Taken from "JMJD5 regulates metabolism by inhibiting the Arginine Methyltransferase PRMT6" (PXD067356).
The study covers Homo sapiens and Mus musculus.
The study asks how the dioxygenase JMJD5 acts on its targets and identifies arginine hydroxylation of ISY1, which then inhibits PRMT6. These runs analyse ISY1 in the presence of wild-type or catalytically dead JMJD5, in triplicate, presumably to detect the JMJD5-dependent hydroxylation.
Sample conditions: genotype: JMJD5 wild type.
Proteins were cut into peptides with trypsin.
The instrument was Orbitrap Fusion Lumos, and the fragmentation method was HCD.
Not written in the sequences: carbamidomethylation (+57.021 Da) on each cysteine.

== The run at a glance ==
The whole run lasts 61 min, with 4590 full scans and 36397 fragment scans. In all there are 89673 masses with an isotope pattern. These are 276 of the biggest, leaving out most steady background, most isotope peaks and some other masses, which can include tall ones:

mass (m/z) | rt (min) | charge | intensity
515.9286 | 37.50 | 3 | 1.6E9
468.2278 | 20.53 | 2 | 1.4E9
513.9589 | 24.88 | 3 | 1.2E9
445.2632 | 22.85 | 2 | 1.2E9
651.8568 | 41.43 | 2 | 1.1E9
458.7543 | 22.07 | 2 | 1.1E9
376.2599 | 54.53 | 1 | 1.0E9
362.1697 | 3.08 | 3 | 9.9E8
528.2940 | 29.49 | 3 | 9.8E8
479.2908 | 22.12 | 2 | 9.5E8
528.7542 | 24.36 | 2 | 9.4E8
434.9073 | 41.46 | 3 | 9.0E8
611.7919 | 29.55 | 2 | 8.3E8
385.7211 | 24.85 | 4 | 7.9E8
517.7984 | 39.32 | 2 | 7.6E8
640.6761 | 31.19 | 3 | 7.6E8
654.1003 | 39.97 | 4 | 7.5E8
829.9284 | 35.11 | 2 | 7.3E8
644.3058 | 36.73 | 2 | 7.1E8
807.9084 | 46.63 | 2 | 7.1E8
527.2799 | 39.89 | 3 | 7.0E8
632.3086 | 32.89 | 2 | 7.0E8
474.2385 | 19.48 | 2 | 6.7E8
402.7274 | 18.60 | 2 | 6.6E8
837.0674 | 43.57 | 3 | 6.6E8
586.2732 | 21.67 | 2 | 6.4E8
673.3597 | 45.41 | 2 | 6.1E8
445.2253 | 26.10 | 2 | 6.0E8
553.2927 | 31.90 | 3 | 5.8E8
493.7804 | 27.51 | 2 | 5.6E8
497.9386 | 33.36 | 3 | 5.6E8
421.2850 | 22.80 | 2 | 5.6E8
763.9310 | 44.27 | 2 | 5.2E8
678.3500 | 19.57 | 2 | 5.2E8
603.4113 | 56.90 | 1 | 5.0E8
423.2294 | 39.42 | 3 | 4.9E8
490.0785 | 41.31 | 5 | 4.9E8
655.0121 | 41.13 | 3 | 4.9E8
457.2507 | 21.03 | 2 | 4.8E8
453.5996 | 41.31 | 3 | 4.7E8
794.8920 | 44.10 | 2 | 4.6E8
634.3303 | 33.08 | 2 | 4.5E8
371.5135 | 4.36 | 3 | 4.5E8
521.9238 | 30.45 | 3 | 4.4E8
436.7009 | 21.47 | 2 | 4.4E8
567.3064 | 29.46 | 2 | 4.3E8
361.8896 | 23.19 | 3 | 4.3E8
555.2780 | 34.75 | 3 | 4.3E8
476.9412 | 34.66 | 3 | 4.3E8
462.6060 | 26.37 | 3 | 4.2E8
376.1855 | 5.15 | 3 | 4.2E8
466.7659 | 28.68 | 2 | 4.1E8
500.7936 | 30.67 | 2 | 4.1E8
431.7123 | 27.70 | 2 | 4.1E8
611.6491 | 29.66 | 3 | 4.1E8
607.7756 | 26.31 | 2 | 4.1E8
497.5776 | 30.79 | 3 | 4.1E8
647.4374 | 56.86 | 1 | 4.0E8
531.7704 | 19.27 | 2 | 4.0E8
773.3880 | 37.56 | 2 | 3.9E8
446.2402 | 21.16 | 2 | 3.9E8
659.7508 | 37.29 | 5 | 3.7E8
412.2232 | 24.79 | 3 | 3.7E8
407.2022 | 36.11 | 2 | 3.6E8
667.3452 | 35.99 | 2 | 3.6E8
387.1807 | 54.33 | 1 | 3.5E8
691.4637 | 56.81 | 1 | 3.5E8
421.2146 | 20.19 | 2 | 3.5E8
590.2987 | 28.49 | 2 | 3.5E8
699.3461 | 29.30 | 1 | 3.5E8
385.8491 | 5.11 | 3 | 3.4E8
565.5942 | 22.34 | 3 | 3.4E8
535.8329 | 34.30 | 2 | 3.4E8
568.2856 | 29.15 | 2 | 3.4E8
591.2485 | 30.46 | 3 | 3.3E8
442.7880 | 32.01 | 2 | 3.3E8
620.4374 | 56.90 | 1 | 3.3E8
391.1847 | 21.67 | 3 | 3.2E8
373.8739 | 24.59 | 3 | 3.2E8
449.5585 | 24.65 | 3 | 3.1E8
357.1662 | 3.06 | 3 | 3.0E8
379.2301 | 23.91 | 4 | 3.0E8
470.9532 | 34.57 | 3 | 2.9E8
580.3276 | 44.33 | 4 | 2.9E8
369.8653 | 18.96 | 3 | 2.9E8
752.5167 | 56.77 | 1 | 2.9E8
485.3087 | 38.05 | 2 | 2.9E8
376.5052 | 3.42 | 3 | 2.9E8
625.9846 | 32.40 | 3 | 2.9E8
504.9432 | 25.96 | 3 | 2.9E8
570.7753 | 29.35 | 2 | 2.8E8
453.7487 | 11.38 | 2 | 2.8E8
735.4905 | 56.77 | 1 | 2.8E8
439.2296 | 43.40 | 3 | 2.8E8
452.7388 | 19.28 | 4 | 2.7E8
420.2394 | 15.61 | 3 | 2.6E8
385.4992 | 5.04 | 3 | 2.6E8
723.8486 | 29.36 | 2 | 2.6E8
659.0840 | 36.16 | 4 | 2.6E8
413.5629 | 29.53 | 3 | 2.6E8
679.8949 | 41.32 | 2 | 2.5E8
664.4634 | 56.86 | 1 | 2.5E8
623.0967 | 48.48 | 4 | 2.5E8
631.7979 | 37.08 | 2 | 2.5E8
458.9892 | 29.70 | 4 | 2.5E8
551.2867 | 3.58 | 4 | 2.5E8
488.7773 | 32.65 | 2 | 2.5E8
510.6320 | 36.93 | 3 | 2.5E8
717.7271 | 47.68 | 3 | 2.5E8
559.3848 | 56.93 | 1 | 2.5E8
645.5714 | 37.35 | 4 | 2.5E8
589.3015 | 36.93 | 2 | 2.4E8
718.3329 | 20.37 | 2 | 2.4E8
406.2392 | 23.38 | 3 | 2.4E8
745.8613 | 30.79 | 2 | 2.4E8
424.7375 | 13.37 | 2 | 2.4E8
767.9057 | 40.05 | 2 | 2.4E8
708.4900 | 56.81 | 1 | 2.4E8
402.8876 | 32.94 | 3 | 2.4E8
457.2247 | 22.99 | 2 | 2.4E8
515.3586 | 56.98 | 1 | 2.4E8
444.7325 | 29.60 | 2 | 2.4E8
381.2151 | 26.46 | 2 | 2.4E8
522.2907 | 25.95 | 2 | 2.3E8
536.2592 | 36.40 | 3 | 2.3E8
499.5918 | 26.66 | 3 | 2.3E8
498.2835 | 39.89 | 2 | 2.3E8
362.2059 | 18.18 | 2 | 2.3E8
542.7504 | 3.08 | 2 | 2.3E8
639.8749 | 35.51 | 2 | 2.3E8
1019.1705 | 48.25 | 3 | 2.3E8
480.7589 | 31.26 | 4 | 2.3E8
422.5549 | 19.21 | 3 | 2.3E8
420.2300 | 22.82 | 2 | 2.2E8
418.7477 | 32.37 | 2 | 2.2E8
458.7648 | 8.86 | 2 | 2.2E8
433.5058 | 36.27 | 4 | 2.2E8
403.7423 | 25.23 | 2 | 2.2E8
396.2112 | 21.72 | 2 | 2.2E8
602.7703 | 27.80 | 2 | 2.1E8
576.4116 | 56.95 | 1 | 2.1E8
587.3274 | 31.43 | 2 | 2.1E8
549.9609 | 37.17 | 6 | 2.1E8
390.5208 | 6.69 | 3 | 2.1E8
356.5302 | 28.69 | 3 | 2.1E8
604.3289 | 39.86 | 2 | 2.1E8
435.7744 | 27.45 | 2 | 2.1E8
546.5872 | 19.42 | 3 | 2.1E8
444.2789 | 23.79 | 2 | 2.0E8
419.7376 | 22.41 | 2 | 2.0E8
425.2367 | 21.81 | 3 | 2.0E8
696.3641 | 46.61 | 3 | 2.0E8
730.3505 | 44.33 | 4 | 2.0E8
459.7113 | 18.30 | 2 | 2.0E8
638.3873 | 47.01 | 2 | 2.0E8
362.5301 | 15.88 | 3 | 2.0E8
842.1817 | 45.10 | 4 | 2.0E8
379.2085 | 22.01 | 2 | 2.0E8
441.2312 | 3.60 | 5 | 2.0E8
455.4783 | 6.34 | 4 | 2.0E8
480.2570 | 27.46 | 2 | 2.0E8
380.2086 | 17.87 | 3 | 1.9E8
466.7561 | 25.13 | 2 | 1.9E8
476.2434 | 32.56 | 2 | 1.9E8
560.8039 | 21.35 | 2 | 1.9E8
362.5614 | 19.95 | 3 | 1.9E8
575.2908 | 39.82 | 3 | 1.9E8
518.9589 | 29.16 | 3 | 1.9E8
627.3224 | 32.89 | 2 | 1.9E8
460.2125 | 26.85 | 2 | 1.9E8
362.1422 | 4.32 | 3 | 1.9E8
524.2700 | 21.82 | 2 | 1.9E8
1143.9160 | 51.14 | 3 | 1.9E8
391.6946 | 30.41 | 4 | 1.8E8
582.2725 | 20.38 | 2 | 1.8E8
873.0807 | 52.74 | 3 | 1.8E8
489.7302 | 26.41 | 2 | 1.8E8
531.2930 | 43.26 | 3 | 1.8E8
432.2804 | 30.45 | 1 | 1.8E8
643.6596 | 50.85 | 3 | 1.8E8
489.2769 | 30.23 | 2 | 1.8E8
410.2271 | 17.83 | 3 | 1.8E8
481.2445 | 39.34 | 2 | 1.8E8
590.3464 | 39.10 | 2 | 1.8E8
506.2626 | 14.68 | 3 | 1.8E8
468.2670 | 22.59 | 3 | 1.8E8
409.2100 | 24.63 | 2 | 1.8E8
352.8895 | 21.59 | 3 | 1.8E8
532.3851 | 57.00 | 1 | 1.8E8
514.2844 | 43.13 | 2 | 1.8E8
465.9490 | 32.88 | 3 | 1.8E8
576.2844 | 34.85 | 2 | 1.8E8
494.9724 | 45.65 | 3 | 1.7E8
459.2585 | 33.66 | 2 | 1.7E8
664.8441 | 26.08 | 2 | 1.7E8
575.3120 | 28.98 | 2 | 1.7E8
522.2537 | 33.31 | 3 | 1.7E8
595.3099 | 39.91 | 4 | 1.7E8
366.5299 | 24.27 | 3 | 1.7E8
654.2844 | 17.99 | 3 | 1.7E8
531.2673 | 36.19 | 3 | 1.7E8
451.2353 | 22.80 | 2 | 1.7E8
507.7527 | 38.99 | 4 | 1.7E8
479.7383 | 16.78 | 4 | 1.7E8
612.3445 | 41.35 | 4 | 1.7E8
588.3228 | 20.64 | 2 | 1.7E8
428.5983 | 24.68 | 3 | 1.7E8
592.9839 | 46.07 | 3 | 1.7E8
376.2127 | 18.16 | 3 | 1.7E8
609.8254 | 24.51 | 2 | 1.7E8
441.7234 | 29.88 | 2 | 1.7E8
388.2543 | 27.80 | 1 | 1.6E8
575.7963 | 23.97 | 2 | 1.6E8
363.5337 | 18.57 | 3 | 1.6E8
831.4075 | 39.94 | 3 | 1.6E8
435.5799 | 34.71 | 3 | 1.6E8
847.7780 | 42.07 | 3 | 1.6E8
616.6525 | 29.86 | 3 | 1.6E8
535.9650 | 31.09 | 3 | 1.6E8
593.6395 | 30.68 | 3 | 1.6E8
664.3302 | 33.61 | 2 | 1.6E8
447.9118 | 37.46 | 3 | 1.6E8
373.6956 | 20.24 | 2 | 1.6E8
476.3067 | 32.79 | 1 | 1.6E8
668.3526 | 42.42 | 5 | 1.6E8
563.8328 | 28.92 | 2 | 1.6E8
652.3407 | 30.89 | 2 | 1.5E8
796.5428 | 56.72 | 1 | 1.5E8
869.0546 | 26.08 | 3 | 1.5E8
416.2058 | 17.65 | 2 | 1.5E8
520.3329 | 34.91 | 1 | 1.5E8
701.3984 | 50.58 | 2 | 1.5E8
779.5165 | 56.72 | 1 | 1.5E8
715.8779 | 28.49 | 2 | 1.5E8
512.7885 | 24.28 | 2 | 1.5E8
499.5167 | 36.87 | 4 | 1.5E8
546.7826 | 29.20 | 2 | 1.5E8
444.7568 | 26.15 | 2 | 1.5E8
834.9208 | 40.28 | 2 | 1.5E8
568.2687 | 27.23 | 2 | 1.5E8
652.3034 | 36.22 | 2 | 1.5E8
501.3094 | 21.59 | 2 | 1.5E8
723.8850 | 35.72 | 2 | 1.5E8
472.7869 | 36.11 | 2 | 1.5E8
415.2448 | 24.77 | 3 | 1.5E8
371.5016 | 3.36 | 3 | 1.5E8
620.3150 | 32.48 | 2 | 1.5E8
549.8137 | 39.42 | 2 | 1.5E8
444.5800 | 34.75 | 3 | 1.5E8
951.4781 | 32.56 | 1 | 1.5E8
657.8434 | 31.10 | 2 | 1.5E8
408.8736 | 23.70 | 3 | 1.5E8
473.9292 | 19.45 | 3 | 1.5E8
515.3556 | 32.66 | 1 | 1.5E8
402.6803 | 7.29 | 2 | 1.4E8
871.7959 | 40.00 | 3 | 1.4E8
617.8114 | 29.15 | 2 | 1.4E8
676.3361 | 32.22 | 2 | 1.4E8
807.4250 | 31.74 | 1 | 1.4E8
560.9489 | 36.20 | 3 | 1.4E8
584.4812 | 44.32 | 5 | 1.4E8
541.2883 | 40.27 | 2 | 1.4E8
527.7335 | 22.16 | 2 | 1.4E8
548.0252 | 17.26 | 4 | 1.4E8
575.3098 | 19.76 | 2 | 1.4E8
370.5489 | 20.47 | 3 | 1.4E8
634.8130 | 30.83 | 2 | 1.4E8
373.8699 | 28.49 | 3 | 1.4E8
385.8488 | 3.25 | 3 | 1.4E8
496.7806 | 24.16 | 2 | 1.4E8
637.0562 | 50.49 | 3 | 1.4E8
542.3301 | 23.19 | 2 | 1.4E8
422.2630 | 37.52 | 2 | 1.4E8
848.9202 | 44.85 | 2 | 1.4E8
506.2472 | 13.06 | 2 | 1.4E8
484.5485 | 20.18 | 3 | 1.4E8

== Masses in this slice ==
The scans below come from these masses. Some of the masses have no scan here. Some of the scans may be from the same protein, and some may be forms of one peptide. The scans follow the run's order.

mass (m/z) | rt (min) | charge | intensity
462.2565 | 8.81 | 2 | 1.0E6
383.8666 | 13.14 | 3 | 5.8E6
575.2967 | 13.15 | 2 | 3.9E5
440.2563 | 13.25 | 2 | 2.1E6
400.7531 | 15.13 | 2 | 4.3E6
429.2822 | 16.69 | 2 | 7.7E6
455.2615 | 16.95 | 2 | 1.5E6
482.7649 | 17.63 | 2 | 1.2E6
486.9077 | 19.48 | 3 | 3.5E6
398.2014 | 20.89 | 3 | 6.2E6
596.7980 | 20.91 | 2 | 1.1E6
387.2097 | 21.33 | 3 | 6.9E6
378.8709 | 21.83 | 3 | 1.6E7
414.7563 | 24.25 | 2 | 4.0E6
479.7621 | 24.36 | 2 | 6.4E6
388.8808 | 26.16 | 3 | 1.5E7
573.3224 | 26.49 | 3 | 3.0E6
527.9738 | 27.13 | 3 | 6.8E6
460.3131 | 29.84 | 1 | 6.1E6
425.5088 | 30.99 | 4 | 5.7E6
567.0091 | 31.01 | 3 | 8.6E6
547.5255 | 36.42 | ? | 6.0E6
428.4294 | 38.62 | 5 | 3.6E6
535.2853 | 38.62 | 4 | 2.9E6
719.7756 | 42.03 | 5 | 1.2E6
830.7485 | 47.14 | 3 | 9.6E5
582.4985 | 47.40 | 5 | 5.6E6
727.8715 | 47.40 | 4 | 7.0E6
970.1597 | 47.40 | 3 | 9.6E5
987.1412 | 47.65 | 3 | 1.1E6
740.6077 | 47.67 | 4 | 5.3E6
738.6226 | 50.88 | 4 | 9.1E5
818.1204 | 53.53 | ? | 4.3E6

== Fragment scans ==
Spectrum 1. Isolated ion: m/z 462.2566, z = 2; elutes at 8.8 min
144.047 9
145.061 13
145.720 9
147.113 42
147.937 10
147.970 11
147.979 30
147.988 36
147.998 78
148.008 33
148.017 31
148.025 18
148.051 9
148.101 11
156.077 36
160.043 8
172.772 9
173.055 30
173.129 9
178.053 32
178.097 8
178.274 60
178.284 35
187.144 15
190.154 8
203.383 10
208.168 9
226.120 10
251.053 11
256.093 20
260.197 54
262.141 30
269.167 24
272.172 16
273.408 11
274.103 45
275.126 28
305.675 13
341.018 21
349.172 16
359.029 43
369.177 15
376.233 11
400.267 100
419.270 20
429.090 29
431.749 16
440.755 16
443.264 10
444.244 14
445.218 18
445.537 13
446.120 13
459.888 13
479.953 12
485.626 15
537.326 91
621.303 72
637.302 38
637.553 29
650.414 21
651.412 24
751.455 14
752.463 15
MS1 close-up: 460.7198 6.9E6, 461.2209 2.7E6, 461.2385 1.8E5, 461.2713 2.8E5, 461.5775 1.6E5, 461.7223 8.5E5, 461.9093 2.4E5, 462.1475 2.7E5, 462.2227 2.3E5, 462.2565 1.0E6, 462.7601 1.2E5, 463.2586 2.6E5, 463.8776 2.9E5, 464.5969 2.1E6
Proposed peptide: [Carbamyl]-ETIHPRK (very likely)
Fragment ions: 145.061 -> a1; 147.113 -> y1; 173.055 -> b1; 256.093 -> b2-H2O; 269.167 -> y4++; 274.103 -> b2; 369.177 -> b3-H2O; 376.233 -> y6++; 400.267 -> y3; 537.326 -> y4; 621.303 -> b5; 650.414 -> y5; 751.455 -> y6

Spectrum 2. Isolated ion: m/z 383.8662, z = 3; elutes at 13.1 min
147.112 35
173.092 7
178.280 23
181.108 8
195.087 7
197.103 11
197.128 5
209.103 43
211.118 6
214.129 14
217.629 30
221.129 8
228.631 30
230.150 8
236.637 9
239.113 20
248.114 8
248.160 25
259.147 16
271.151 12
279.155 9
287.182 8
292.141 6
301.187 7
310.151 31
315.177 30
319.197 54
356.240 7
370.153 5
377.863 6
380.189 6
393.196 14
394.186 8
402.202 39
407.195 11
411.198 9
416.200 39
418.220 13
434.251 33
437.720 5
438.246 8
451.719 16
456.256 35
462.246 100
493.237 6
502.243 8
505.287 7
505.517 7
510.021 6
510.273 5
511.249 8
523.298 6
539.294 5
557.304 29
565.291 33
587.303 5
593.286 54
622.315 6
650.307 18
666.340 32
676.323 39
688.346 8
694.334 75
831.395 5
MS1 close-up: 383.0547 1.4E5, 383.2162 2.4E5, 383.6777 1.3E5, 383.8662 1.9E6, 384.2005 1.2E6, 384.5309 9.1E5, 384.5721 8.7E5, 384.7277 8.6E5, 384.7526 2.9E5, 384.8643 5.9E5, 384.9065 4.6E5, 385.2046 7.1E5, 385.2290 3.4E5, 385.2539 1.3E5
Proposed peptide: GRTFMTHATK (near certain)
Fragment ions: 147.112 -> y1; 173.092 -> int AT; 181.108 -> int HA-CO; 197.103 -> b2-NH3; 209.103 -> int HA; 211.118 -> int TH-CO; 214.129 -> b2; 228.631 -> y4++; 230.150 -> y2-H2O; 239.113 -> int TH; 248.160 -> y2; 279.155 -> y5++; 287.182 -> a3; 292.141 -> int THA-H2O; 301.187 -> y3-H2O; 310.151 -> int THA; 315.177 -> b3; 319.197 -> y3; 370.153 -> int MTH; 377.863 -> precursor-H2O+++; 407.195 -> b7-H2O++; 411.198 -> int THAT; 416.200 -> b7++; 434.251 -> a4; 438.246 -> y4-H2O; 451.719 -> b8++; 456.256 -> y4; 462.246 -> b4; 493.237 -> b9-H2O++; 502.243 -> b9++; 539.294 -> y5-H2O; 557.304 -> y5; 565.291 -> a5; 593.286 -> b5; 666.340 -> a6; 676.323 -> b6-H2O; 688.346 -> y6; 694.334 -> b6; 831.395 -> b7

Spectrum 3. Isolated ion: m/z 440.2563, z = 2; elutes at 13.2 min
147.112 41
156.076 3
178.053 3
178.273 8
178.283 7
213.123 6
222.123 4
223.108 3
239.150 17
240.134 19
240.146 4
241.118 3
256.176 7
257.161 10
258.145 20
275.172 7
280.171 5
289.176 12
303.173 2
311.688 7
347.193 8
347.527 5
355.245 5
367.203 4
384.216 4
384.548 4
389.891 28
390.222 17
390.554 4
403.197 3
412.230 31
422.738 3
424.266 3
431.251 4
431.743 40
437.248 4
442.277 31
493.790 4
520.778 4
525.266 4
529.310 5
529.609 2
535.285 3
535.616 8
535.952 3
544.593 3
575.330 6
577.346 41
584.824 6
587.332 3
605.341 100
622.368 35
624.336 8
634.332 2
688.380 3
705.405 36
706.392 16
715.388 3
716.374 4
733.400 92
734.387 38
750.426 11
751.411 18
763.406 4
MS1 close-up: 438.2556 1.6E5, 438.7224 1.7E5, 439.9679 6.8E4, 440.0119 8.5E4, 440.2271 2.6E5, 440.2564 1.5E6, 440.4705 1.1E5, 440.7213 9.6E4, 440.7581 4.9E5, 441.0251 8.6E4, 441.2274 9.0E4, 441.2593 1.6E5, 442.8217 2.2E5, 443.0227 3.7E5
Proposed peptide: VRVSYQK (toss-up)
Fragment ions: 147.112 -> y1; 239.150 -> b2-NH3; 256.176 -> b2; 257.161 -> y2-H2O; 258.145 -> y2-NH3; 275.172 -> y2; 303.173 -> b5++; 355.245 -> b3; 367.203 -> b6++; 424.266 -> b4-H2O; 431.251 -> precursor-H2O++; 431.743 -> precursor-NH3++; 442.277 -> b4; 525.266 -> y4; 577.346 -> a5; 587.332 -> b5-H2O; 605.341 -> b5; 624.336 -> y5; 705.405 -> a6; 715.388 -> b6-H2O; 716.374 -> b6-NH3; 733.400 -> b6; 763.406 -> y6-NH3

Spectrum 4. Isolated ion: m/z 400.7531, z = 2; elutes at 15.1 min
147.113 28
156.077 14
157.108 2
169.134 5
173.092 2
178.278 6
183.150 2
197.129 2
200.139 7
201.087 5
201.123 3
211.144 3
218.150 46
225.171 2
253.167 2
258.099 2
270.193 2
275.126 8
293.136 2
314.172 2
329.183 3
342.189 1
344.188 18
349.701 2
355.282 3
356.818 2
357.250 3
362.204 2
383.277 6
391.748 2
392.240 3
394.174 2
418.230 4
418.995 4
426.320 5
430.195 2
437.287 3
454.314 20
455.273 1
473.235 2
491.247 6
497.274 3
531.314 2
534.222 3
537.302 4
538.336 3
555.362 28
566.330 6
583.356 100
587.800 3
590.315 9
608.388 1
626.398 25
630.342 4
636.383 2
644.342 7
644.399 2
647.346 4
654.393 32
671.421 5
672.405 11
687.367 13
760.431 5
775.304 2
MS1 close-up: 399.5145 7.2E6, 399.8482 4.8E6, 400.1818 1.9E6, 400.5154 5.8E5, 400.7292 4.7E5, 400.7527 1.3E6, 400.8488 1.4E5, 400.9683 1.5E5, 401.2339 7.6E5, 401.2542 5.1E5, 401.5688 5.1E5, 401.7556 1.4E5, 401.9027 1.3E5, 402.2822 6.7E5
Proposed peptide: RLIAEAK (near certain)
Fragment ions: 147.113 -> y1; 173.092 -> int AE-CO; 200.139 -> y2-H2O; 201.087 -> int AE; 201.123 -> y2-NH3; 218.150 -> y2; 253.167 -> b2-NH3; 270.193 -> b2; 314.172 -> int IAE; 329.183 -> y3-H2O; 355.282 -> a3; 383.277 -> b3; 391.748 -> precursor-H2O++; 392.240 -> precursor-NH3++; 418.230 -> y4; 426.320 -> a4; 437.287 -> b4-NH3; 454.314 -> b4; 531.314 -> y5; 555.362 -> a5; 566.330 -> b5-NH3; 583.356 -> b5; 626.398 -> a6; 636.383 -> b6-H2O; 644.399 -> y6; 654.393 -> b6

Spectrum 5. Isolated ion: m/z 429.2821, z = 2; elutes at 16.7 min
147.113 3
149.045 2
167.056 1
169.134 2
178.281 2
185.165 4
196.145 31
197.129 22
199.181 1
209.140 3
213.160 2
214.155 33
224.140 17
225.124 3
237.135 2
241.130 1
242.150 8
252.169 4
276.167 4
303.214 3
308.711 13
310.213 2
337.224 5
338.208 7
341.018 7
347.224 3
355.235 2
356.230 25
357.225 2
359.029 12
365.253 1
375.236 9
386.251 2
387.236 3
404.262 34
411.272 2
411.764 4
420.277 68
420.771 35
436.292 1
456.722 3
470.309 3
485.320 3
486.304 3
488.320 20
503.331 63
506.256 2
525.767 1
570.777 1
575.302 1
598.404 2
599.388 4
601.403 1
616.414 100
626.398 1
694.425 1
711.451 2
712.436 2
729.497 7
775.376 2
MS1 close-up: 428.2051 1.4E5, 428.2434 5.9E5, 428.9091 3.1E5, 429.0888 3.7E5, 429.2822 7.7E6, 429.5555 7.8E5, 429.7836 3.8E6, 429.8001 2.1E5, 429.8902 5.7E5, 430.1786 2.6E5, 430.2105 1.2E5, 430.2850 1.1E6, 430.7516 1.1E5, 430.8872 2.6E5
Proposed peptide: QIIVTRK (near certain)
Fragment ions: 147.113 -> y1; 185.165 -> int IV-CO; 213.160 -> int IV; 214.155 -> a2; 224.140 -> b2-H2O; 225.124 -> b2-NH3; 242.150 -> b2; 252.169 -> y4++; 303.214 -> y2; 308.711 -> y5++; 337.224 -> b3-H2O; 338.208 -> b3-NH3; 347.224 -> b6-H2O++; 355.235 -> b3; 356.230 -> b6++; 357.225 -> int VTR; 365.253 -> y6++; 386.251 -> y3-H2O; 387.236 -> y3-NH3; 404.262 -> y3; 420.277 -> precursor-H2O++; 420.771 -> precursor-NH3++; 436.292 -> b4-H2O; 470.309 -> int IVTR; 485.320 -> y4-H2O; 486.304 -> y4-NH3; 503.331 -> y4; 598.404 -> y5-H2O; 599.388 -> y5-NH3; 616.414 -> y5; 694.425 -> b6-NH3; 711.451 -> b6; 729.497 -> y6

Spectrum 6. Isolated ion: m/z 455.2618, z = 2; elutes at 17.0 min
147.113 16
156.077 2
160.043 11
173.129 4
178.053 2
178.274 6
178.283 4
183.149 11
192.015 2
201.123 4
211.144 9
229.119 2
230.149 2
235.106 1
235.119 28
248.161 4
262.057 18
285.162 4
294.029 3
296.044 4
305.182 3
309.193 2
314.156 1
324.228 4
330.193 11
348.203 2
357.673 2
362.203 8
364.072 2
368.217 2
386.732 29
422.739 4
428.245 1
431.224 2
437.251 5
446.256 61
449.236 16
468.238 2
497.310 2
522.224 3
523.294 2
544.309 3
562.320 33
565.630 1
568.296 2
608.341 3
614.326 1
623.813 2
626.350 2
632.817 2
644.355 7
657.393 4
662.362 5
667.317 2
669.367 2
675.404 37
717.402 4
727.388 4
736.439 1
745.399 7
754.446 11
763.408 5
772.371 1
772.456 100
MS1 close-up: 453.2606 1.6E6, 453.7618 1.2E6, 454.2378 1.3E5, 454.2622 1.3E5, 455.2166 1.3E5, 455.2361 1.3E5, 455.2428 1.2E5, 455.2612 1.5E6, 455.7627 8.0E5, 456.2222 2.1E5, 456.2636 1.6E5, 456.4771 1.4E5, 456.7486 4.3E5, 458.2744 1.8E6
Proposed peptide: HPLLSGGTK (near certain)
Fragment ions: 147.113 -> y1; 173.129 -> int LS-CO; 183.149 -> int PL-CO; 201.123 -> int LS; 211.144 -> int PL; 230.149 -> y2-H2O; 235.119 -> b2; 248.161 -> y2; 305.182 -> y3; 324.228 -> int PLL; 330.193 -> b3-H2O; 348.203 -> b3; 362.203 -> y4; 386.732 -> y8++; 431.224 -> y5-H2O; 446.256 -> precursor-H2O++; 449.236 -> y5; 544.309 -> y6-H2O; 562.320 -> y6; 644.355 -> b7-H2O; 657.393 -> y7-H2O; 662.362 -> b7; 675.404 -> y7; 745.399 -> b8-H2O; 754.446 -> y8-H2O; 763.408 -> b8; 772.456 -> y8

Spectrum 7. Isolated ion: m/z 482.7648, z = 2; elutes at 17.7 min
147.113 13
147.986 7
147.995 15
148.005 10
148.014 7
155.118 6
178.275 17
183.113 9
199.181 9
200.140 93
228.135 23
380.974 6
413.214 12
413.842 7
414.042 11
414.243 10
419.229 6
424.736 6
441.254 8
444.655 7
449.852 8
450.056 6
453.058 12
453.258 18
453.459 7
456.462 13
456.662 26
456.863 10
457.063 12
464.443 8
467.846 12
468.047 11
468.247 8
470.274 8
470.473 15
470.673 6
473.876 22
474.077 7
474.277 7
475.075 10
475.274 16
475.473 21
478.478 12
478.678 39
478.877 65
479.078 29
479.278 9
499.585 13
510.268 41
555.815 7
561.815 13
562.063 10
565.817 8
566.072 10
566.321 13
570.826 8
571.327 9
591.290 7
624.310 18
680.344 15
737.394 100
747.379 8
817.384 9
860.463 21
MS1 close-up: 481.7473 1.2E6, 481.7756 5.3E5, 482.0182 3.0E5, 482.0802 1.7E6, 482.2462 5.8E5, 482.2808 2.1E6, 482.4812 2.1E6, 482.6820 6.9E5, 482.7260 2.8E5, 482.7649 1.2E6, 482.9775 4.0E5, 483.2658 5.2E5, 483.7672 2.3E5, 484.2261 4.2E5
Proposed peptide: NIINPHEK (near certain)
Fragment ions: 147.113 -> y1; 200.140 -> a2; 228.135 -> b2; 413.214 -> y3; 510.268 -> y4; 624.310 -> y5; 737.394 -> y6

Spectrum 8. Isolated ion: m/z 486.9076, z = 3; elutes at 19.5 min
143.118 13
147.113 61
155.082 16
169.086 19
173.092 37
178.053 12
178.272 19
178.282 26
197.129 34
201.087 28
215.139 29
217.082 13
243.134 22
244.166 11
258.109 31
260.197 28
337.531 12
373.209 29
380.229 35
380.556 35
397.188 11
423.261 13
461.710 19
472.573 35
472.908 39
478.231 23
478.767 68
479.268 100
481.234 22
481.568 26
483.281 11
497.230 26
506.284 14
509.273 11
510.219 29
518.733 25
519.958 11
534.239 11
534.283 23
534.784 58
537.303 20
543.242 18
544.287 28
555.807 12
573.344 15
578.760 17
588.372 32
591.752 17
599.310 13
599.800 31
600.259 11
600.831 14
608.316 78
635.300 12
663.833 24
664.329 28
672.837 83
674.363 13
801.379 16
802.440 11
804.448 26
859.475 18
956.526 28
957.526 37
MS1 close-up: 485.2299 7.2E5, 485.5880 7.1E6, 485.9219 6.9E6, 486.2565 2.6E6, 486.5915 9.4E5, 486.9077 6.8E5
Proposed peptide: [Carbamyl]-AEQERQHNYLK (very likely)
Fragment ions: 147.113 -> y1; 260.197 -> y2; 423.261 -> y3; 461.710 -> b7++; 481.234 -> precursor-NH3+++; 481.568 -> precursor-NH3+++ isotope; 510.219 -> b8-NH3++; 518.733 -> b8++; 537.303 -> y4; 544.287 -> y8++; 591.752 -> b9-NH3++; 599.310 -> y9-H2O++; 599.800 -> y9-NH3++; 600.259 -> b9++; 608.316 -> y9++; 663.833 -> y10-H2O++; 664.329 -> y10-NH3++; 672.837 -> y10++; 674.363 -> y5

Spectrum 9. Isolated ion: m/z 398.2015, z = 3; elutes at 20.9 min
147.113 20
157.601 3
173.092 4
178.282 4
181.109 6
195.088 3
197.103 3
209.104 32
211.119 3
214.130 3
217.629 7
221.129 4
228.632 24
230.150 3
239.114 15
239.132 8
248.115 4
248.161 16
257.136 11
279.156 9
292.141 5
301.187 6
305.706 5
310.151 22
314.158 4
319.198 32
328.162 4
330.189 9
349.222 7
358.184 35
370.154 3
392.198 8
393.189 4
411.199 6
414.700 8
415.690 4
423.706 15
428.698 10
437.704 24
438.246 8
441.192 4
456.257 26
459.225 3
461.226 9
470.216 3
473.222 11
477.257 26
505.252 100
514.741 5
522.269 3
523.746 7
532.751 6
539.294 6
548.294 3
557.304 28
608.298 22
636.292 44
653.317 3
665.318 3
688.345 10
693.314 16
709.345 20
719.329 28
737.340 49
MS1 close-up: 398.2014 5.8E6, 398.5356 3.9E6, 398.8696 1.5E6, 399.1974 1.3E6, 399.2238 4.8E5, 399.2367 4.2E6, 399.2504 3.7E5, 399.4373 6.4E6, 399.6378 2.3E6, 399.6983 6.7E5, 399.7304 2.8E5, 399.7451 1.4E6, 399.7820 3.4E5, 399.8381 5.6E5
Relative to scan 2, the neutral mass is about 43.01 Da heavier. Shared peaks include scan 2's y1, y2, y3, y4, y4++, y5, y5++ and y6. Moved by the same mass: that scan's b2 to 257.136, b3 to 358.184, b4 to 505.252, b5 to 636.292, b6 to 737.340.
Proposed peptide: [Carbamyl]-GRTFMTHATK (very likely)
Fragment ions: 147.113 -> y1; 173.092 -> int AT; 181.109 -> int HA-CO; 209.104 -> int HA; 211.119 -> int TH-CO; 228.632 -> y4++; 230.150 -> y2-H2O; 239.114 -> int TH; 248.161 -> y2; 257.136 -> b2; 279.156 -> y5++; 292.141 -> int THA-H2O; 301.187 -> y3-H2O; 310.151 -> int THA; 319.198 -> y3; 330.189 -> a3; 358.184 -> b3; 370.154 -> int MTH; 392.198 -> precursor-H2O+++; 411.199 -> int THAT; 428.698 -> b7-H2O++; 437.704 -> b7++; 438.246 -> y4-H2O; 441.192 -> int MTHA; 456.257 -> y4; 473.222 -> b8++; 477.257 -> a4; 505.252 -> b4; 514.741 -> b9-H2O++; 523.746 -> b9++; 539.294 -> y5-H2O; 557.304 -> y5; 608.298 -> a5; 636.292 -> b5; 688.345 -> y6; 709.345 -> a6; 719.329 -> b6-H2O; 737.340 -> b6

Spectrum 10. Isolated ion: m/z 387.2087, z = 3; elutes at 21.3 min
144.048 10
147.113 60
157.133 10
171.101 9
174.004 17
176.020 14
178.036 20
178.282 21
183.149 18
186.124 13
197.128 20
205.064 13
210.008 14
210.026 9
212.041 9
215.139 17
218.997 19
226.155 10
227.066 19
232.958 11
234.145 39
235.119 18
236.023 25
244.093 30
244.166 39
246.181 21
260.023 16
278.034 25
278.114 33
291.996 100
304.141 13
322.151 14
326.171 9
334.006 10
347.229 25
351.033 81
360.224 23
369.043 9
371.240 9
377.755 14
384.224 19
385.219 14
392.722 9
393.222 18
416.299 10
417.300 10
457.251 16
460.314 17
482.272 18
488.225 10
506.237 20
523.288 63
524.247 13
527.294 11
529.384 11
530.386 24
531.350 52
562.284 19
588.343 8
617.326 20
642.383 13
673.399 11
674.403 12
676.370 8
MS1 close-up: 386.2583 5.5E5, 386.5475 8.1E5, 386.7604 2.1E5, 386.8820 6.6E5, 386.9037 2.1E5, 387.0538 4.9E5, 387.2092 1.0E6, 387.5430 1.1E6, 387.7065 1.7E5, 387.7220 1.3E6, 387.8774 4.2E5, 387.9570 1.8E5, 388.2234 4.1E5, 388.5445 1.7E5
Proposed peptide: SPHTTIYNVK (near certain)
Fragment ions: 147.113 -> y1; 246.181 -> y2; 304.141 -> b3-H2O; 322.151 -> b3; 360.224 -> y3; 506.237 -> b5-H2O; 523.288 -> y4; 524.247 -> b5

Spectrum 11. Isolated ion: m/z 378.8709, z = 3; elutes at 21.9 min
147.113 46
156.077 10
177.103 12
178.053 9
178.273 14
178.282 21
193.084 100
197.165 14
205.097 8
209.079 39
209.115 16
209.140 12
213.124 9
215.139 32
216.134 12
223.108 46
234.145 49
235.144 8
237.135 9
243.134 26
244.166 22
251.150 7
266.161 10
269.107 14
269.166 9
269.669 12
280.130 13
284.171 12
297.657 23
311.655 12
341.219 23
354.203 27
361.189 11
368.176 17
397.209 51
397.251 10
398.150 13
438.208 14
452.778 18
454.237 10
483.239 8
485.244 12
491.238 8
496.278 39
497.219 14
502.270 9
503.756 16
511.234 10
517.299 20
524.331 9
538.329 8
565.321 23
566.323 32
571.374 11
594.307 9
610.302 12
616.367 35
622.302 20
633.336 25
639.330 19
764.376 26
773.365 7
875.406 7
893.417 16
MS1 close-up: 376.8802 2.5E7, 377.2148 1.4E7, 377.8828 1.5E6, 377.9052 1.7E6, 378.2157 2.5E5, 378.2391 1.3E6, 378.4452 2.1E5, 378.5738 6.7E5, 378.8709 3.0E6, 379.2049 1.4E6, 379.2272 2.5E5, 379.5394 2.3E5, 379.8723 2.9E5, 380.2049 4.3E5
Proposed peptide: KLEMHVYSK (near certain)
Fragment ions: 147.113 -> y1; 216.134 -> y2-H2O; 234.145 -> y2; 311.655 -> b5-NH3++; 354.203 -> b3-NH3; 361.189 -> b6-NH3++; 368.176 -> int MHV; 397.209 -> y3; 398.150 -> int EMH; 438.208 -> y7-H2O++; 485.244 -> b4-NH3; 496.278 -> y4; 497.219 -> int EMHV; 502.270 -> b4; 503.756 -> y8++; 511.234 -> int LEMH; 622.302 -> b5-NH3; 633.336 -> y5; 639.330 -> b5; 764.376 -> y6; 875.406 -> y7-H2O; 893.417 -> y7

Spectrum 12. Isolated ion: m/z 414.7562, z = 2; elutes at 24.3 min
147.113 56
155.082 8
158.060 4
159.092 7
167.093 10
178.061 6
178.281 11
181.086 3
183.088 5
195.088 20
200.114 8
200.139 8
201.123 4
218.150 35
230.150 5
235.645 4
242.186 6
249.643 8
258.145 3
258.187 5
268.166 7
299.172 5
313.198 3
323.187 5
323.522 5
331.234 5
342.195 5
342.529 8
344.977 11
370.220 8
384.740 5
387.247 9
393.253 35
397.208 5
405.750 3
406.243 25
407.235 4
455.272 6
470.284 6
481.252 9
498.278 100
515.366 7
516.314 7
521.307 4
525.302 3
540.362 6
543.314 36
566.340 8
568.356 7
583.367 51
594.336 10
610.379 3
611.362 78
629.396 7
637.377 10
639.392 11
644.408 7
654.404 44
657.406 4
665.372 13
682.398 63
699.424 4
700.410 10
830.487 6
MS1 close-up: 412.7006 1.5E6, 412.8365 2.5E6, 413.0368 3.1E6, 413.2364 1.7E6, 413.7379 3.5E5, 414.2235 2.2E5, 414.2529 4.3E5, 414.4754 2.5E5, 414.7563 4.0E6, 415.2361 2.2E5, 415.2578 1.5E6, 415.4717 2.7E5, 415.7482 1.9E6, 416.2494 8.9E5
Proposed peptide: [Carbamyl]-RLGQLAK (very likely)
Fragment ions: 147.113 -> y1; 200.114 -> b1; 200.139 -> y2-H2O; 201.123 -> y2-NH3; 218.150 -> y2; 230.150 -> y4++; 249.643 -> b4++; 299.172 -> int LGQ; 313.198 -> b2; 331.234 -> y3; 370.220 -> b3; 405.750 -> precursor-H2O++; 406.243 -> precursor-NH3++; 470.284 -> a4; 481.252 -> b4-NH3; 498.278 -> b4; 516.314 -> y5; 583.367 -> a5; 594.336 -> b5-NH3; 611.362 -> b5; 629.396 -> y6; 654.404 -> a6; 665.372 -> b6-NH3; 682.398 -> b6

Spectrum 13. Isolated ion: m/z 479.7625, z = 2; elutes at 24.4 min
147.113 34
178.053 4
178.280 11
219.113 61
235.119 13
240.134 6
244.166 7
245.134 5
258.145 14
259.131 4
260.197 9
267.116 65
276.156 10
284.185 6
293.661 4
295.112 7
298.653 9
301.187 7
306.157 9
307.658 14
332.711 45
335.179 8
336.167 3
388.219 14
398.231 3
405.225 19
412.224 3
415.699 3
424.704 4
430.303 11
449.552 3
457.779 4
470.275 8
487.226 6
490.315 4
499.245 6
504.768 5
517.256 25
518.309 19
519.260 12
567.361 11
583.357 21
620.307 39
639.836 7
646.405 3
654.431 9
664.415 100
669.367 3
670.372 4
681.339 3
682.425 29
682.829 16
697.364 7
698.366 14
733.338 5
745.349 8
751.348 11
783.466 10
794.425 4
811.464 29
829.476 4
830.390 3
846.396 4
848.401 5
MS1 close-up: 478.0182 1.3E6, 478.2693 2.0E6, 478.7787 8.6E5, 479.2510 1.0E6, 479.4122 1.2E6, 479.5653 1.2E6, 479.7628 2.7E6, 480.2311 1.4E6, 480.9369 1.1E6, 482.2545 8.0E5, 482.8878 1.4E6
Proposed peptide: YMPHAVLK (near certain)
Fragment ions: 147.113 -> y1; 260.197 -> y2; 267.116 -> a2; 284.185 -> y5++; 295.112 -> b2; 306.157 -> int PHA; 332.711 -> y6++; 398.231 -> y7++; 405.225 -> int PHAV; 430.303 -> y4; 518.309 -> int PHAVL; 567.361 -> y5; 664.415 -> y6

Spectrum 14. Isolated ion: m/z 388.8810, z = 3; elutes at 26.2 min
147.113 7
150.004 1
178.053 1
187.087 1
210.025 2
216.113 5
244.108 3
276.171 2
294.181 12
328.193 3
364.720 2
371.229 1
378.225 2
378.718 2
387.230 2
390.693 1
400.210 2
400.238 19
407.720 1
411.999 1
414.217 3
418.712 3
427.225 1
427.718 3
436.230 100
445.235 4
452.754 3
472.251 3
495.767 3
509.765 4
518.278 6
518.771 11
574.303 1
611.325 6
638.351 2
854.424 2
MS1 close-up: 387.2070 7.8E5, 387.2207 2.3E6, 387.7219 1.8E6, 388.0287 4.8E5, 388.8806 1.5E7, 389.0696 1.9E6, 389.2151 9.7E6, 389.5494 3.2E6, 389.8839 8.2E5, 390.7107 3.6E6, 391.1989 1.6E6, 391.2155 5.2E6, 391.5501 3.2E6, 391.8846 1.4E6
Proposed peptide: GWRVRTDFK (near certain)
Fragment ions: 147.113 -> y1; 216.113 -> a2; 244.108 -> b2; 276.171 -> y2-H2O; 294.181 -> y2; 328.193 -> b5++; 378.718 -> b6++; 400.210 -> b3; 427.225 -> b7-H2O++; 427.718 -> b7-NH3++; 436.230 -> b7++; 452.754 -> y7-NH3++; 472.251 -> int VRTD; 509.765 -> b8++; 638.351 -> b5-NH3; 854.424 -> b7-NH3

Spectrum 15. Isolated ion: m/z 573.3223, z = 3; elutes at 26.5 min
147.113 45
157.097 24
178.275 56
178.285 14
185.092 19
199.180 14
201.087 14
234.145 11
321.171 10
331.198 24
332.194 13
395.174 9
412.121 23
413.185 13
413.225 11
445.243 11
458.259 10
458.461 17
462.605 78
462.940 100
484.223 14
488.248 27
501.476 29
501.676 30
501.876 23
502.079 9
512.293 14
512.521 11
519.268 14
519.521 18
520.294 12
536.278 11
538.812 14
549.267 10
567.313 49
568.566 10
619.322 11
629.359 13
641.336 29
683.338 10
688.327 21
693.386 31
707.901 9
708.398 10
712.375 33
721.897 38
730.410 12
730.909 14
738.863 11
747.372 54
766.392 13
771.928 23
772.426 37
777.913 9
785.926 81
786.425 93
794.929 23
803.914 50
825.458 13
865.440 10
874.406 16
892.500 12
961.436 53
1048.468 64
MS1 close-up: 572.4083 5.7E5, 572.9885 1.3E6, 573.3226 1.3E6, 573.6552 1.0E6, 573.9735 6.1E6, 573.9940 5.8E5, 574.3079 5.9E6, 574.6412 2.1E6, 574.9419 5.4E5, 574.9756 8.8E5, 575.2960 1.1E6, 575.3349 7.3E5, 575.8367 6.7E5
Proposed peptide: RQQVEALYRLQGQK isolated at M+1 (near certain)
Fragment ions: 147.113 -> y1; 321.171 -> b5++; 332.194 -> y3; 413.225 -> b3; 512.293 -> b4; 538.812 -> y9++; 567.313 -> precursor-NH3+++; 629.359 -> b10++; 641.336 -> b5; 693.386 -> b11++; 712.375 -> b6; 721.897 -> b12++; 771.928 -> y13-H2O++; 772.426 -> y13-H2O++ isotope; 785.926 -> b13++; 786.425 -> b13++ isotope; 825.458 -> b7; 892.500 -> y7

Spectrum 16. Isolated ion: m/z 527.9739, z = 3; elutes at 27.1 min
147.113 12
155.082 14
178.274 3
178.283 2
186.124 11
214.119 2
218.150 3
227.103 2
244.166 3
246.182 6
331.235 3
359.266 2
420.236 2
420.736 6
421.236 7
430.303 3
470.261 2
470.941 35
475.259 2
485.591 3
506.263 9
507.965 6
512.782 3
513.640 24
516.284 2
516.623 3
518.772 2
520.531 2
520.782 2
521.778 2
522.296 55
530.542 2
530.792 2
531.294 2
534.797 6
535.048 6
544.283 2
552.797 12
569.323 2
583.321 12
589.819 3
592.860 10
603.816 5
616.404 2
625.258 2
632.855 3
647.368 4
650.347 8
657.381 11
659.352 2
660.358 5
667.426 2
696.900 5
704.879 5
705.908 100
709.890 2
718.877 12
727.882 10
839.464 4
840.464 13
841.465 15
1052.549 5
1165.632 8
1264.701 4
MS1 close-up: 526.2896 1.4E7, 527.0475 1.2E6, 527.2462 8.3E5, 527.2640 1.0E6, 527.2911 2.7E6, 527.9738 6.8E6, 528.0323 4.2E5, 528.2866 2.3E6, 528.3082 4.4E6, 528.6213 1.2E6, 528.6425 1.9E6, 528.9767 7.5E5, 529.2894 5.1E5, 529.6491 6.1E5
Proposed peptide: [Carbamyl]-KPEQGQRVSGILVK (very likely)
Fragment ions: 147.113 -> y1; 227.103 -> int PE; 246.182 -> y2; 359.266 -> y3; 470.941 -> y13+++; 522.296 -> precursor-NH3+++; 592.860 -> y11++; 603.816 -> b11-NH3++; 616.404 -> y6; 657.381 -> y12++; 660.358 -> b12-NH3++; 696.900 -> y13-H2O++; 705.908 -> y13++; 709.890 -> b13-NH3++

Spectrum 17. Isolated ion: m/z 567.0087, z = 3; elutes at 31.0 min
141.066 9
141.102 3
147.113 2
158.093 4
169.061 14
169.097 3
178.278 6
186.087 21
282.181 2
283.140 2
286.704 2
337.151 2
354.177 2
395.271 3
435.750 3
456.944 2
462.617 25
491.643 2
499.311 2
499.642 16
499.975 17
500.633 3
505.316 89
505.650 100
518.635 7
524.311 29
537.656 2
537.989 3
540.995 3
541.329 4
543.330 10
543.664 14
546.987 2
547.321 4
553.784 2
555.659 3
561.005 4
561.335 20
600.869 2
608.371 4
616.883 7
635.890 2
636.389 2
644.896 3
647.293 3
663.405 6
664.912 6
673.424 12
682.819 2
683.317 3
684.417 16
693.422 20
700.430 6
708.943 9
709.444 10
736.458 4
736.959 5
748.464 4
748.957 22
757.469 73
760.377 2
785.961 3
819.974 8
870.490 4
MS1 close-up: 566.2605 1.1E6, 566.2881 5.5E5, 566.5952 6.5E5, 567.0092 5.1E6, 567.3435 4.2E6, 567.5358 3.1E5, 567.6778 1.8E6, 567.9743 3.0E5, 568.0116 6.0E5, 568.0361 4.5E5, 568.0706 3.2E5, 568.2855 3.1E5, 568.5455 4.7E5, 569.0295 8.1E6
Proposed peptide: ANPALYVLRERIRK (very likely)
Fragment ions: 147.113 -> y1; 158.093 -> a2; 169.061 -> b2-NH3; 186.087 -> b2; 282.181 -> int PAL; 283.140 -> b3; 286.704 -> y4++; 337.151 -> b4-NH3; 354.177 -> b4; 505.316 -> y12+++; 505.650 -> y12+++ isotope; 543.330 -> y13+++; 543.664 -> y13+++ isotope; 561.005 -> precursor-H2O+++; 561.335 -> precursor-NH3+++; 608.371 -> y9-NH3++; 616.883 -> y9++; 664.912 -> y10-NH3++; 673.424 -> y10++; 684.417 -> y5-NH3; 700.430 -> y11-NH3++; 708.943 -> y11++; 709.444 -> y11++ isotope; 748.464 -> y12-H2O++; 748.957 -> y12-NH3++; 757.469 -> y12++

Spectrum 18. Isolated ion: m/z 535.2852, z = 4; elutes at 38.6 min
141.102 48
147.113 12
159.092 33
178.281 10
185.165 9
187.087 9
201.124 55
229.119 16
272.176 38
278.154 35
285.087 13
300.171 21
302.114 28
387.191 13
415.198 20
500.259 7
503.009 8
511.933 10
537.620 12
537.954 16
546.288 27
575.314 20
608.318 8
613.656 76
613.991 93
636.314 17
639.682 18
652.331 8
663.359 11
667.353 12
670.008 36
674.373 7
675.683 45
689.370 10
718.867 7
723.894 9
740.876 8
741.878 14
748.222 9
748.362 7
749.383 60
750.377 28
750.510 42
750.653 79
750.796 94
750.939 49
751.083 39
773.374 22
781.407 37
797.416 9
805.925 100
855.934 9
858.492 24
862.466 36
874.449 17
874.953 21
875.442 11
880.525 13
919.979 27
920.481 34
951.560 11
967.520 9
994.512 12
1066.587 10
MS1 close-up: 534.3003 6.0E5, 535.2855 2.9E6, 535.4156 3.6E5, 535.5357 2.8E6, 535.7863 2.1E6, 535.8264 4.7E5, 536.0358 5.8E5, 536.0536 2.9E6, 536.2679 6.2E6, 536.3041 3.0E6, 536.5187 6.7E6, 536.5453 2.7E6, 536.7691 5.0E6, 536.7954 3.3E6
Proposed peptide: IWDILGDRPSLVHSRDMK (near certain)
Fragment ions: 147.113 -> y1; 159.092 -> imm W; 272.176 -> a2; 278.154 -> y2; 300.171 -> b2; 387.191 -> y6++; 415.198 -> b3; 537.620 -> y14+++; 537.954 -> y14+++ isotope; 575.314 -> y15+++; 613.656 -> y16+++; 613.991 -> y16+++ isotope; 636.314 -> y5; 663.359 -> y11++; 674.373 -> b12-H2O++; 675.683 -> y17+++; 740.876 -> y13-NH3++; 749.383 -> y13++; 773.374 -> y6; 797.416 -> y14-NH3++; 805.925 -> y14++; 862.466 -> y15++; 919.979 -> y16++; 920.481 -> y16++ isotope; 967.520 -> y8-H2O

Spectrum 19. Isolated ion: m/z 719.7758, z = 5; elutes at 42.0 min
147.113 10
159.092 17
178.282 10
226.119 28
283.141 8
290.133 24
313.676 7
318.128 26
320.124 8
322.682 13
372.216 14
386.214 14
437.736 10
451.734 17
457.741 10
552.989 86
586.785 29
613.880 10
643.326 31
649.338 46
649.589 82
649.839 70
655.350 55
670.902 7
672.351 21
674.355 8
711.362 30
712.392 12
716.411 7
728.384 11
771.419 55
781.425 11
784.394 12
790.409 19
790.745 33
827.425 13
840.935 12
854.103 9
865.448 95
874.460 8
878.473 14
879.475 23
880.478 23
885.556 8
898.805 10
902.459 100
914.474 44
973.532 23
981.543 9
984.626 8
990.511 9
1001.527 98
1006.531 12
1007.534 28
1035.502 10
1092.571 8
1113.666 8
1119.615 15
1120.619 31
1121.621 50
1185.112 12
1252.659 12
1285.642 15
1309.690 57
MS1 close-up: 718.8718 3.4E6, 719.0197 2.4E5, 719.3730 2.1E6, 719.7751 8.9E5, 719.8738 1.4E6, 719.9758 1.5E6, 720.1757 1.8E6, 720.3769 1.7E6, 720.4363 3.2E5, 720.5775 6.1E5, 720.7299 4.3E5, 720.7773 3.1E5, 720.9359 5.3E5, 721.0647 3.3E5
Proposed peptide: EIRCIVMVPQWGTHQTVHLPGQLPQHEYLK (very likely)
Fragment ions: 147.113 -> y1; 159.092 -> imm W; 226.119 -> int PQ; 283.141 -> int PGQ; 386.214 -> b6++; 451.734 -> b7++; 457.741 -> y7++; 655.350 -> y11++; 672.351 -> b5; 728.384 -> y19+++; 771.419 -> b6; 790.409 -> y20+++; 790.745 -> y20+++ isotope; 865.448 -> y22+++; 874.460 -> a7; 880.478 -> y15++; 902.459 -> b7; 914.474 -> y7; 973.532 -> a8; 1001.527 -> b8; 1185.112 -> y20++; 1309.690 -> y11

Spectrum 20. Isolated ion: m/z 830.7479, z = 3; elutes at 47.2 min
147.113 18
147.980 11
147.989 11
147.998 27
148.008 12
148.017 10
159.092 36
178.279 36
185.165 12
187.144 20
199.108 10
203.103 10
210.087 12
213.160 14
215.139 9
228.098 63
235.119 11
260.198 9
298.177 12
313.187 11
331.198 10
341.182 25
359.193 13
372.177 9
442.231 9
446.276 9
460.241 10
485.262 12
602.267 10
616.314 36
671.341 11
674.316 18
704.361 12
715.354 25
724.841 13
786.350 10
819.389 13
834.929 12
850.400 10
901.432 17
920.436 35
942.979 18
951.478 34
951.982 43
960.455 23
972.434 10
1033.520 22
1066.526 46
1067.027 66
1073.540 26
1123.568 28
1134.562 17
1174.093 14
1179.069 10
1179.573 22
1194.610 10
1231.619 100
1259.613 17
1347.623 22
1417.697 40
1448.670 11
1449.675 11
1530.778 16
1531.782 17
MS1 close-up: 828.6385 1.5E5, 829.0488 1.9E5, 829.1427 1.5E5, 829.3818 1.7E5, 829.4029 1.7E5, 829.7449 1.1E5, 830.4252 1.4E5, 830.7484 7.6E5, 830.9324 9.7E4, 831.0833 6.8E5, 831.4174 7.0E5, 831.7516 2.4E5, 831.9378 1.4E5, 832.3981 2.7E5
Proposed peptide: [Carbamyl]-TTITEPHHIWPTLTDEEWIK (very likely)
Fragment ions: 147.113 -> y1; 159.092 -> imm W; 187.144 -> int TI-CO; 199.108 -> int PT; 215.139 -> int TI; 228.098 -> b2-H2O; 235.119 -> int PH; 260.198 -> y2; 331.198 -> a3; 341.182 -> b3-H2O; 359.193 -> b3; 372.177 -> int PHH; 442.231 -> b4-H2O; 446.276 -> y3; 460.241 -> b4; 485.262 -> int PHHI; 616.314 -> y10++; 671.341 -> int PHHIW; 704.361 -> y5; 819.389 -> y6; 920.436 -> y7; 951.478 -> y15++; 951.982 -> y15++ isotope; 960.455 -> b8; 1033.520 -> y8; 1066.526 -> y17++; 1067.027 -> y17++ isotope; 1073.540 -> b9; 1134.562 -> y9; 1231.619 -> y10; 1259.613 -> b10; 1417.697 -> y11; 1530.778 -> y12; 1531.782 -> y12 isotope

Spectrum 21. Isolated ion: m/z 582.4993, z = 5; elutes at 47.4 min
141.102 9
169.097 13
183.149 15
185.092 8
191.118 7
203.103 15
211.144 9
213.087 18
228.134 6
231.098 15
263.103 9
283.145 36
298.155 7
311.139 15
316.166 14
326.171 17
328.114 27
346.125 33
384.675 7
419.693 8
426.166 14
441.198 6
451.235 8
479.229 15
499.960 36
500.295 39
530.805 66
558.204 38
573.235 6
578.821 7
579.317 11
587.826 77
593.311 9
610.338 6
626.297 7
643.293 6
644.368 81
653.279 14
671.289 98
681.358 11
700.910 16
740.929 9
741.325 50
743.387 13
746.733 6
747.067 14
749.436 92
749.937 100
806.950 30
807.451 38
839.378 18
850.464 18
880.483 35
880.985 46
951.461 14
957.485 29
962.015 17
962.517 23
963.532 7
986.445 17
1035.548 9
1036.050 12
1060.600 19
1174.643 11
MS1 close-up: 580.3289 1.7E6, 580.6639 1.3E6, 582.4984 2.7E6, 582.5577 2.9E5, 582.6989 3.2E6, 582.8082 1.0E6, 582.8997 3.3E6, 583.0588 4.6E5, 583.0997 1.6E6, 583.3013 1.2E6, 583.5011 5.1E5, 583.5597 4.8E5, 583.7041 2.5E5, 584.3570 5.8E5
Proposed peptide: TEDPDLPAFYFDPLINPISHRHSVK (near certain)
Fragment ions: 141.102 -> int PA-CO; 169.097 -> int PA; 183.149 -> int LP-CO; 203.103 -> a2; 211.144 -> int LP; 213.087 -> b2-H2O; 228.134 -> int IN; 231.098 -> b2; 263.103 -> int FD; 283.145 -> int FY-CO; 311.139 -> int FY; 316.166 -> int PAF; 326.171 -> int PDL; 328.114 -> b3-H2O; 346.125 -> b3; 426.166 -> int YFD; 441.198 -> int DPDL; 479.229 -> int PAFY; 499.960 -> y13+++; 500.295 -> y13+++ isotope; 530.805 -> y9++; 558.204 -> b5; 573.235 -> int FYFD; 578.821 -> y10-H2O++; 579.317 -> y10-NH3++; 587.826 -> y10++; 626.297 -> int PAFYF; 643.293 -> a6; 644.368 -> y11++; 653.279 -> b6-H2O; 671.289 -> b6; 700.910 -> y12++; 740.929 -> y13-NH3++; 741.325 -> int PAFYFD; 746.733 -> y19+++; 747.067 -> y19+++ isotope; 749.436 -> y13++; 749.937 -> y13++ isotope; 806.950 -> y14++; 807.451 -> y14++ isotope; 839.378 -> b8; 850.464 -> y7; 880.483 -> y15++; 880.985 -> y15++ isotope; 962.015 -> y16++; 962.517 -> y16++ isotope; 986.445 -> b9; 1035.548 -> y17++; 1036.050 -> y17++ isotope; 1060.600 -> y9; 1174.643 -> y10

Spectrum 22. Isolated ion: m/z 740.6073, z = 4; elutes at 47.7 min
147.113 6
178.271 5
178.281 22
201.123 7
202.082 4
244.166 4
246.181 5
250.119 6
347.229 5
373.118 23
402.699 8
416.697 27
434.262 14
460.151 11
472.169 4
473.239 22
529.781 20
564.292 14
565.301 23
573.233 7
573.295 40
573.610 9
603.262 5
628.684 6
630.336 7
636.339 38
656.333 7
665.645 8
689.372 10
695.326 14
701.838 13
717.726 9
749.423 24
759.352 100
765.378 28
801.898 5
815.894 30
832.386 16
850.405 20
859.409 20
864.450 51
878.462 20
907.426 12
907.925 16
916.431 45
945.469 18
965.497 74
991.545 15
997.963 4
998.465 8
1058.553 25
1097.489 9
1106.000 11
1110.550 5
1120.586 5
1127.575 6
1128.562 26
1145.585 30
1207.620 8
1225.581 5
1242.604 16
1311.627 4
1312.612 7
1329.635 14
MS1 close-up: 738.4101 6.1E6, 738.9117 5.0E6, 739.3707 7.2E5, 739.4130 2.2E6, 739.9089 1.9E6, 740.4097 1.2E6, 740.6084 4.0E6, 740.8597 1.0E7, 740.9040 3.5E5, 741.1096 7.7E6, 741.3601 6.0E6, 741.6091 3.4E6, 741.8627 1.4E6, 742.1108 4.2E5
Proposed peptide: RNFNYHILSPCDLSNYTDLAMSTVK (near certain)
Fragment ions: 147.113 -> y1; 201.123 -> int LS; 202.082 -> int SN; 246.181 -> y2; 347.229 -> y3; 373.118 -> int PCD; 416.697 -> b6++; 434.262 -> y4; 460.151 -> int SPCD; 473.239 -> b7++; 529.781 -> b8++; 564.292 -> b9-H2O++; 565.301 -> y5; 573.233 -> int PCDLS; 573.295 -> b9++; 636.339 -> y6; 665.645 -> b16+++; 695.326 -> b5; 701.838 -> b11++; 749.423 -> y7; 759.352 -> b12++; 815.894 -> b13++; 832.386 -> b6; 850.405 -> b14-H2O++; 859.409 -> b14++; 864.450 -> y8; 907.426 -> b15-H2O++; 907.925 -> y16++; 916.431 -> b15++; 945.469 -> b7; 965.497 -> y9; 997.963 -> b16++; 998.465 -> b16++ isotope; 1058.553 -> b8; 1097.489 -> b18-NH3++; 1106.000 -> b18++; 1110.550 -> y10-H2O; 1127.575 -> b9-H2O; 1128.562 -> y10; 1145.585 -> b9; 1225.581 -> y11-NH3; 1242.604 -> y11; 1311.627 -> y12-H2O; 1312.612 -> y12-NH3; 1329.635 -> y12

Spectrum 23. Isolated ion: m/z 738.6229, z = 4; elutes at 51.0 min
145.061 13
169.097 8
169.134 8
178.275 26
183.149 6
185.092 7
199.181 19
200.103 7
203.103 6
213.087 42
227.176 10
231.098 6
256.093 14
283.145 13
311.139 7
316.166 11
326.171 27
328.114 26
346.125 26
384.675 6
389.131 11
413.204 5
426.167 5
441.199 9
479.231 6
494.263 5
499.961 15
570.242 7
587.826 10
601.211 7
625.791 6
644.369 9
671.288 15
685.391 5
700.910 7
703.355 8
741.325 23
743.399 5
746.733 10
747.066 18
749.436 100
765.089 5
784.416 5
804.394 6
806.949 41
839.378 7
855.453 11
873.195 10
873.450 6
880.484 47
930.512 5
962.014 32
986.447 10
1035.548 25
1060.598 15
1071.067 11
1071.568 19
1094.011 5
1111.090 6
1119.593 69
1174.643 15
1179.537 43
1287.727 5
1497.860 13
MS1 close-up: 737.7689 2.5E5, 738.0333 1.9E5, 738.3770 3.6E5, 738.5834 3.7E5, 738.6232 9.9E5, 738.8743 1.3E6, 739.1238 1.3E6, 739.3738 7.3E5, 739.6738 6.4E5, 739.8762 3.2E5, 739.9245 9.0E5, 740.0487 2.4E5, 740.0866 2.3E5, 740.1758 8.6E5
Proposed peptide: [Carbamyl]-TEDPDLPAFYFDPLINPISHRHSVK (long shot)
Fragment ions: 145.061 -> b1; 169.097 -> int PA; 185.092 -> int DP-CO; 199.181 -> int LI-CO; 213.087 -> int DP; 227.176 -> int LI; 256.093 -> b2-H2O; 283.145 -> int FY-CO; 311.139 -> int FY; 316.166 -> int PAF; 326.171 -> int PDL; 328.114 -> int DPD; 389.131 -> b3; 426.167 -> int YFD; 441.199 -> int DPDL; 479.231 -> int PAFY; 494.263 -> int PDLPA; 499.961 -> y13+++; 587.826 -> y10++; 601.211 -> b5; 644.369 -> y11++; 700.910 -> y12++; 741.325 -> int PAFYFD; 746.733 -> y19+++; 747.066 -> y19+++ isotope; 749.436 -> y13++; 806.949 -> y14++; 880.484 -> y15++; 962.014 -> y16++; 1035.548 -> y17++; 1060.598 -> y9; 1071.067 -> y18++; 1071.568 -> y18++ isotope; 1111.090 -> y19-NH3++; 1119.593 -> y19++; 1174.643 -> y10; 1287.727 -> y11; 1497.860 -> y13

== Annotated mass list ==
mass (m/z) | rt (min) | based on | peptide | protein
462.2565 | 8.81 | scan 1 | [Carbamyl]-ETIHPRK | PRPF8
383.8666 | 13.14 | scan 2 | GRTFMTHATK | CPSF3
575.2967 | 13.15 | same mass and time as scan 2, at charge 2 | GRTFMTHATK | CPSF3
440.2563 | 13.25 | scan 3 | VRVSYQK (uncertain) | PRPF8, if the peptide is right
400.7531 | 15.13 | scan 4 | RLIAEAK | PWP1
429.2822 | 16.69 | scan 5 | QIIVTRK | PRPF8
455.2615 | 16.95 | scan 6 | HPLLSGGTK | ERI2
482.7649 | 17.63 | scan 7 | NIINPHEK | ERI2
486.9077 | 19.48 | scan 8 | [Carbamyl]-AEQERQHNYLK | PRPF8
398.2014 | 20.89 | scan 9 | [Carbamyl]-GRTFMTHATK | CPSF3
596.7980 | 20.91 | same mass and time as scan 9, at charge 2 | [Carbamyl]-GRTFMTHATK | CPSF3
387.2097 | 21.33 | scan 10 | SPHTTIYNVK | ERI2
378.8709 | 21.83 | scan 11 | KLEMHVYSK | CPSF3
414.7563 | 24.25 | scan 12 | [Carbamyl]-RLGQLAK | PRPF8
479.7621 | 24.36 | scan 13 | YMPHAVLK | PRPF8
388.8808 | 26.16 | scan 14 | GWRVRTDFK | PRPF8
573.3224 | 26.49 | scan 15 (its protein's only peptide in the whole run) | RQQVEALYRLQGQK isolated at M+1 | MRPS2 (rests on one peptide)
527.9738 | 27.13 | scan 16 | [Carbamyl]-KPEQGQRVSGILVK | CPSF3
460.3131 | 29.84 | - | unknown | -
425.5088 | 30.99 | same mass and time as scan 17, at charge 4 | ANPALYVLRERIRK | PRPF8
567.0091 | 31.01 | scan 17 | ANPALYVLRERIRK | PRPF8
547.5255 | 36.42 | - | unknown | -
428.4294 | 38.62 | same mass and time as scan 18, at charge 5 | IWDILGDRPSLVHSRDMK | PWP1
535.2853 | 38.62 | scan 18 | IWDILGDRPSLVHSRDMK | PWP1
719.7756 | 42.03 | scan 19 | EIRCIVMVPQWGTHQTVHLPGQLPQHEYLK | PRPF8
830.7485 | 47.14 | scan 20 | [Carbamyl]-TTITEPHHIWPTLTDEEWIK | PRPF8
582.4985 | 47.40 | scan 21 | TEDPDLPAFYFDPLINPISHRHSVK | PRPF8
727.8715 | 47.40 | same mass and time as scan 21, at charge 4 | TEDPDLPAFYFDPLINPISHRHSVK | PRPF8
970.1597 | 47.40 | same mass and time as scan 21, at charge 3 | TEDPDLPAFYFDPLINPISHRHSVK | PRPF8
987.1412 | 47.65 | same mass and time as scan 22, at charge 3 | RNFNYHILSPCDLSNYTDLAMSTVK | CPSF3
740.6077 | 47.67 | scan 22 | RNFNYHILSPCDLSNYTDLAMSTVK | CPSF3
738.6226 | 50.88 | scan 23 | [Carbamyl]-TEDPDLPAFYFDPLINPISHRHSVK (only a guess) | PRPF8, if the peptide is right
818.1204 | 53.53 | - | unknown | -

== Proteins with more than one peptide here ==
- Scans 1, 5, 8, 12, 13, 14, 17, 19, 20 and 21: 10 peptides of Pre-mRNA-processing-splicing factor 8 (PRPF8, Q6P2Q9). These scans cover residues 94-101, 342-366, 786-796, 1435-1443, 1612-1618, 1736-1749, 1832-1838, 1860-1866, 1959-1978 and 2141-2170 of its 2335 residues. Scans 3 and 23 may belong here too.
- Scans 2, 9, 11, 16 and 22: 4 peptides of Cleavage and polyadenylation specificity factor subunit 3 (CPSF3, Q9UKF6). These scans cover residues 91-100, 474-512 and 604-612 of its 684 residues.
- Scans 4 and 18: 2 peptides of Periodic tryptophan protein 1 homolog (PWP1, Q13610). These scans cover residues 34-40 and 412-429 of its 501 residues.
- Scans 6, 7 and 10: 3 peptides of ERI1 exoribonuclease 2 (ERI2, A8K979). These scans cover residues 285-292, 478-487 and 525-533 of its 691 residues.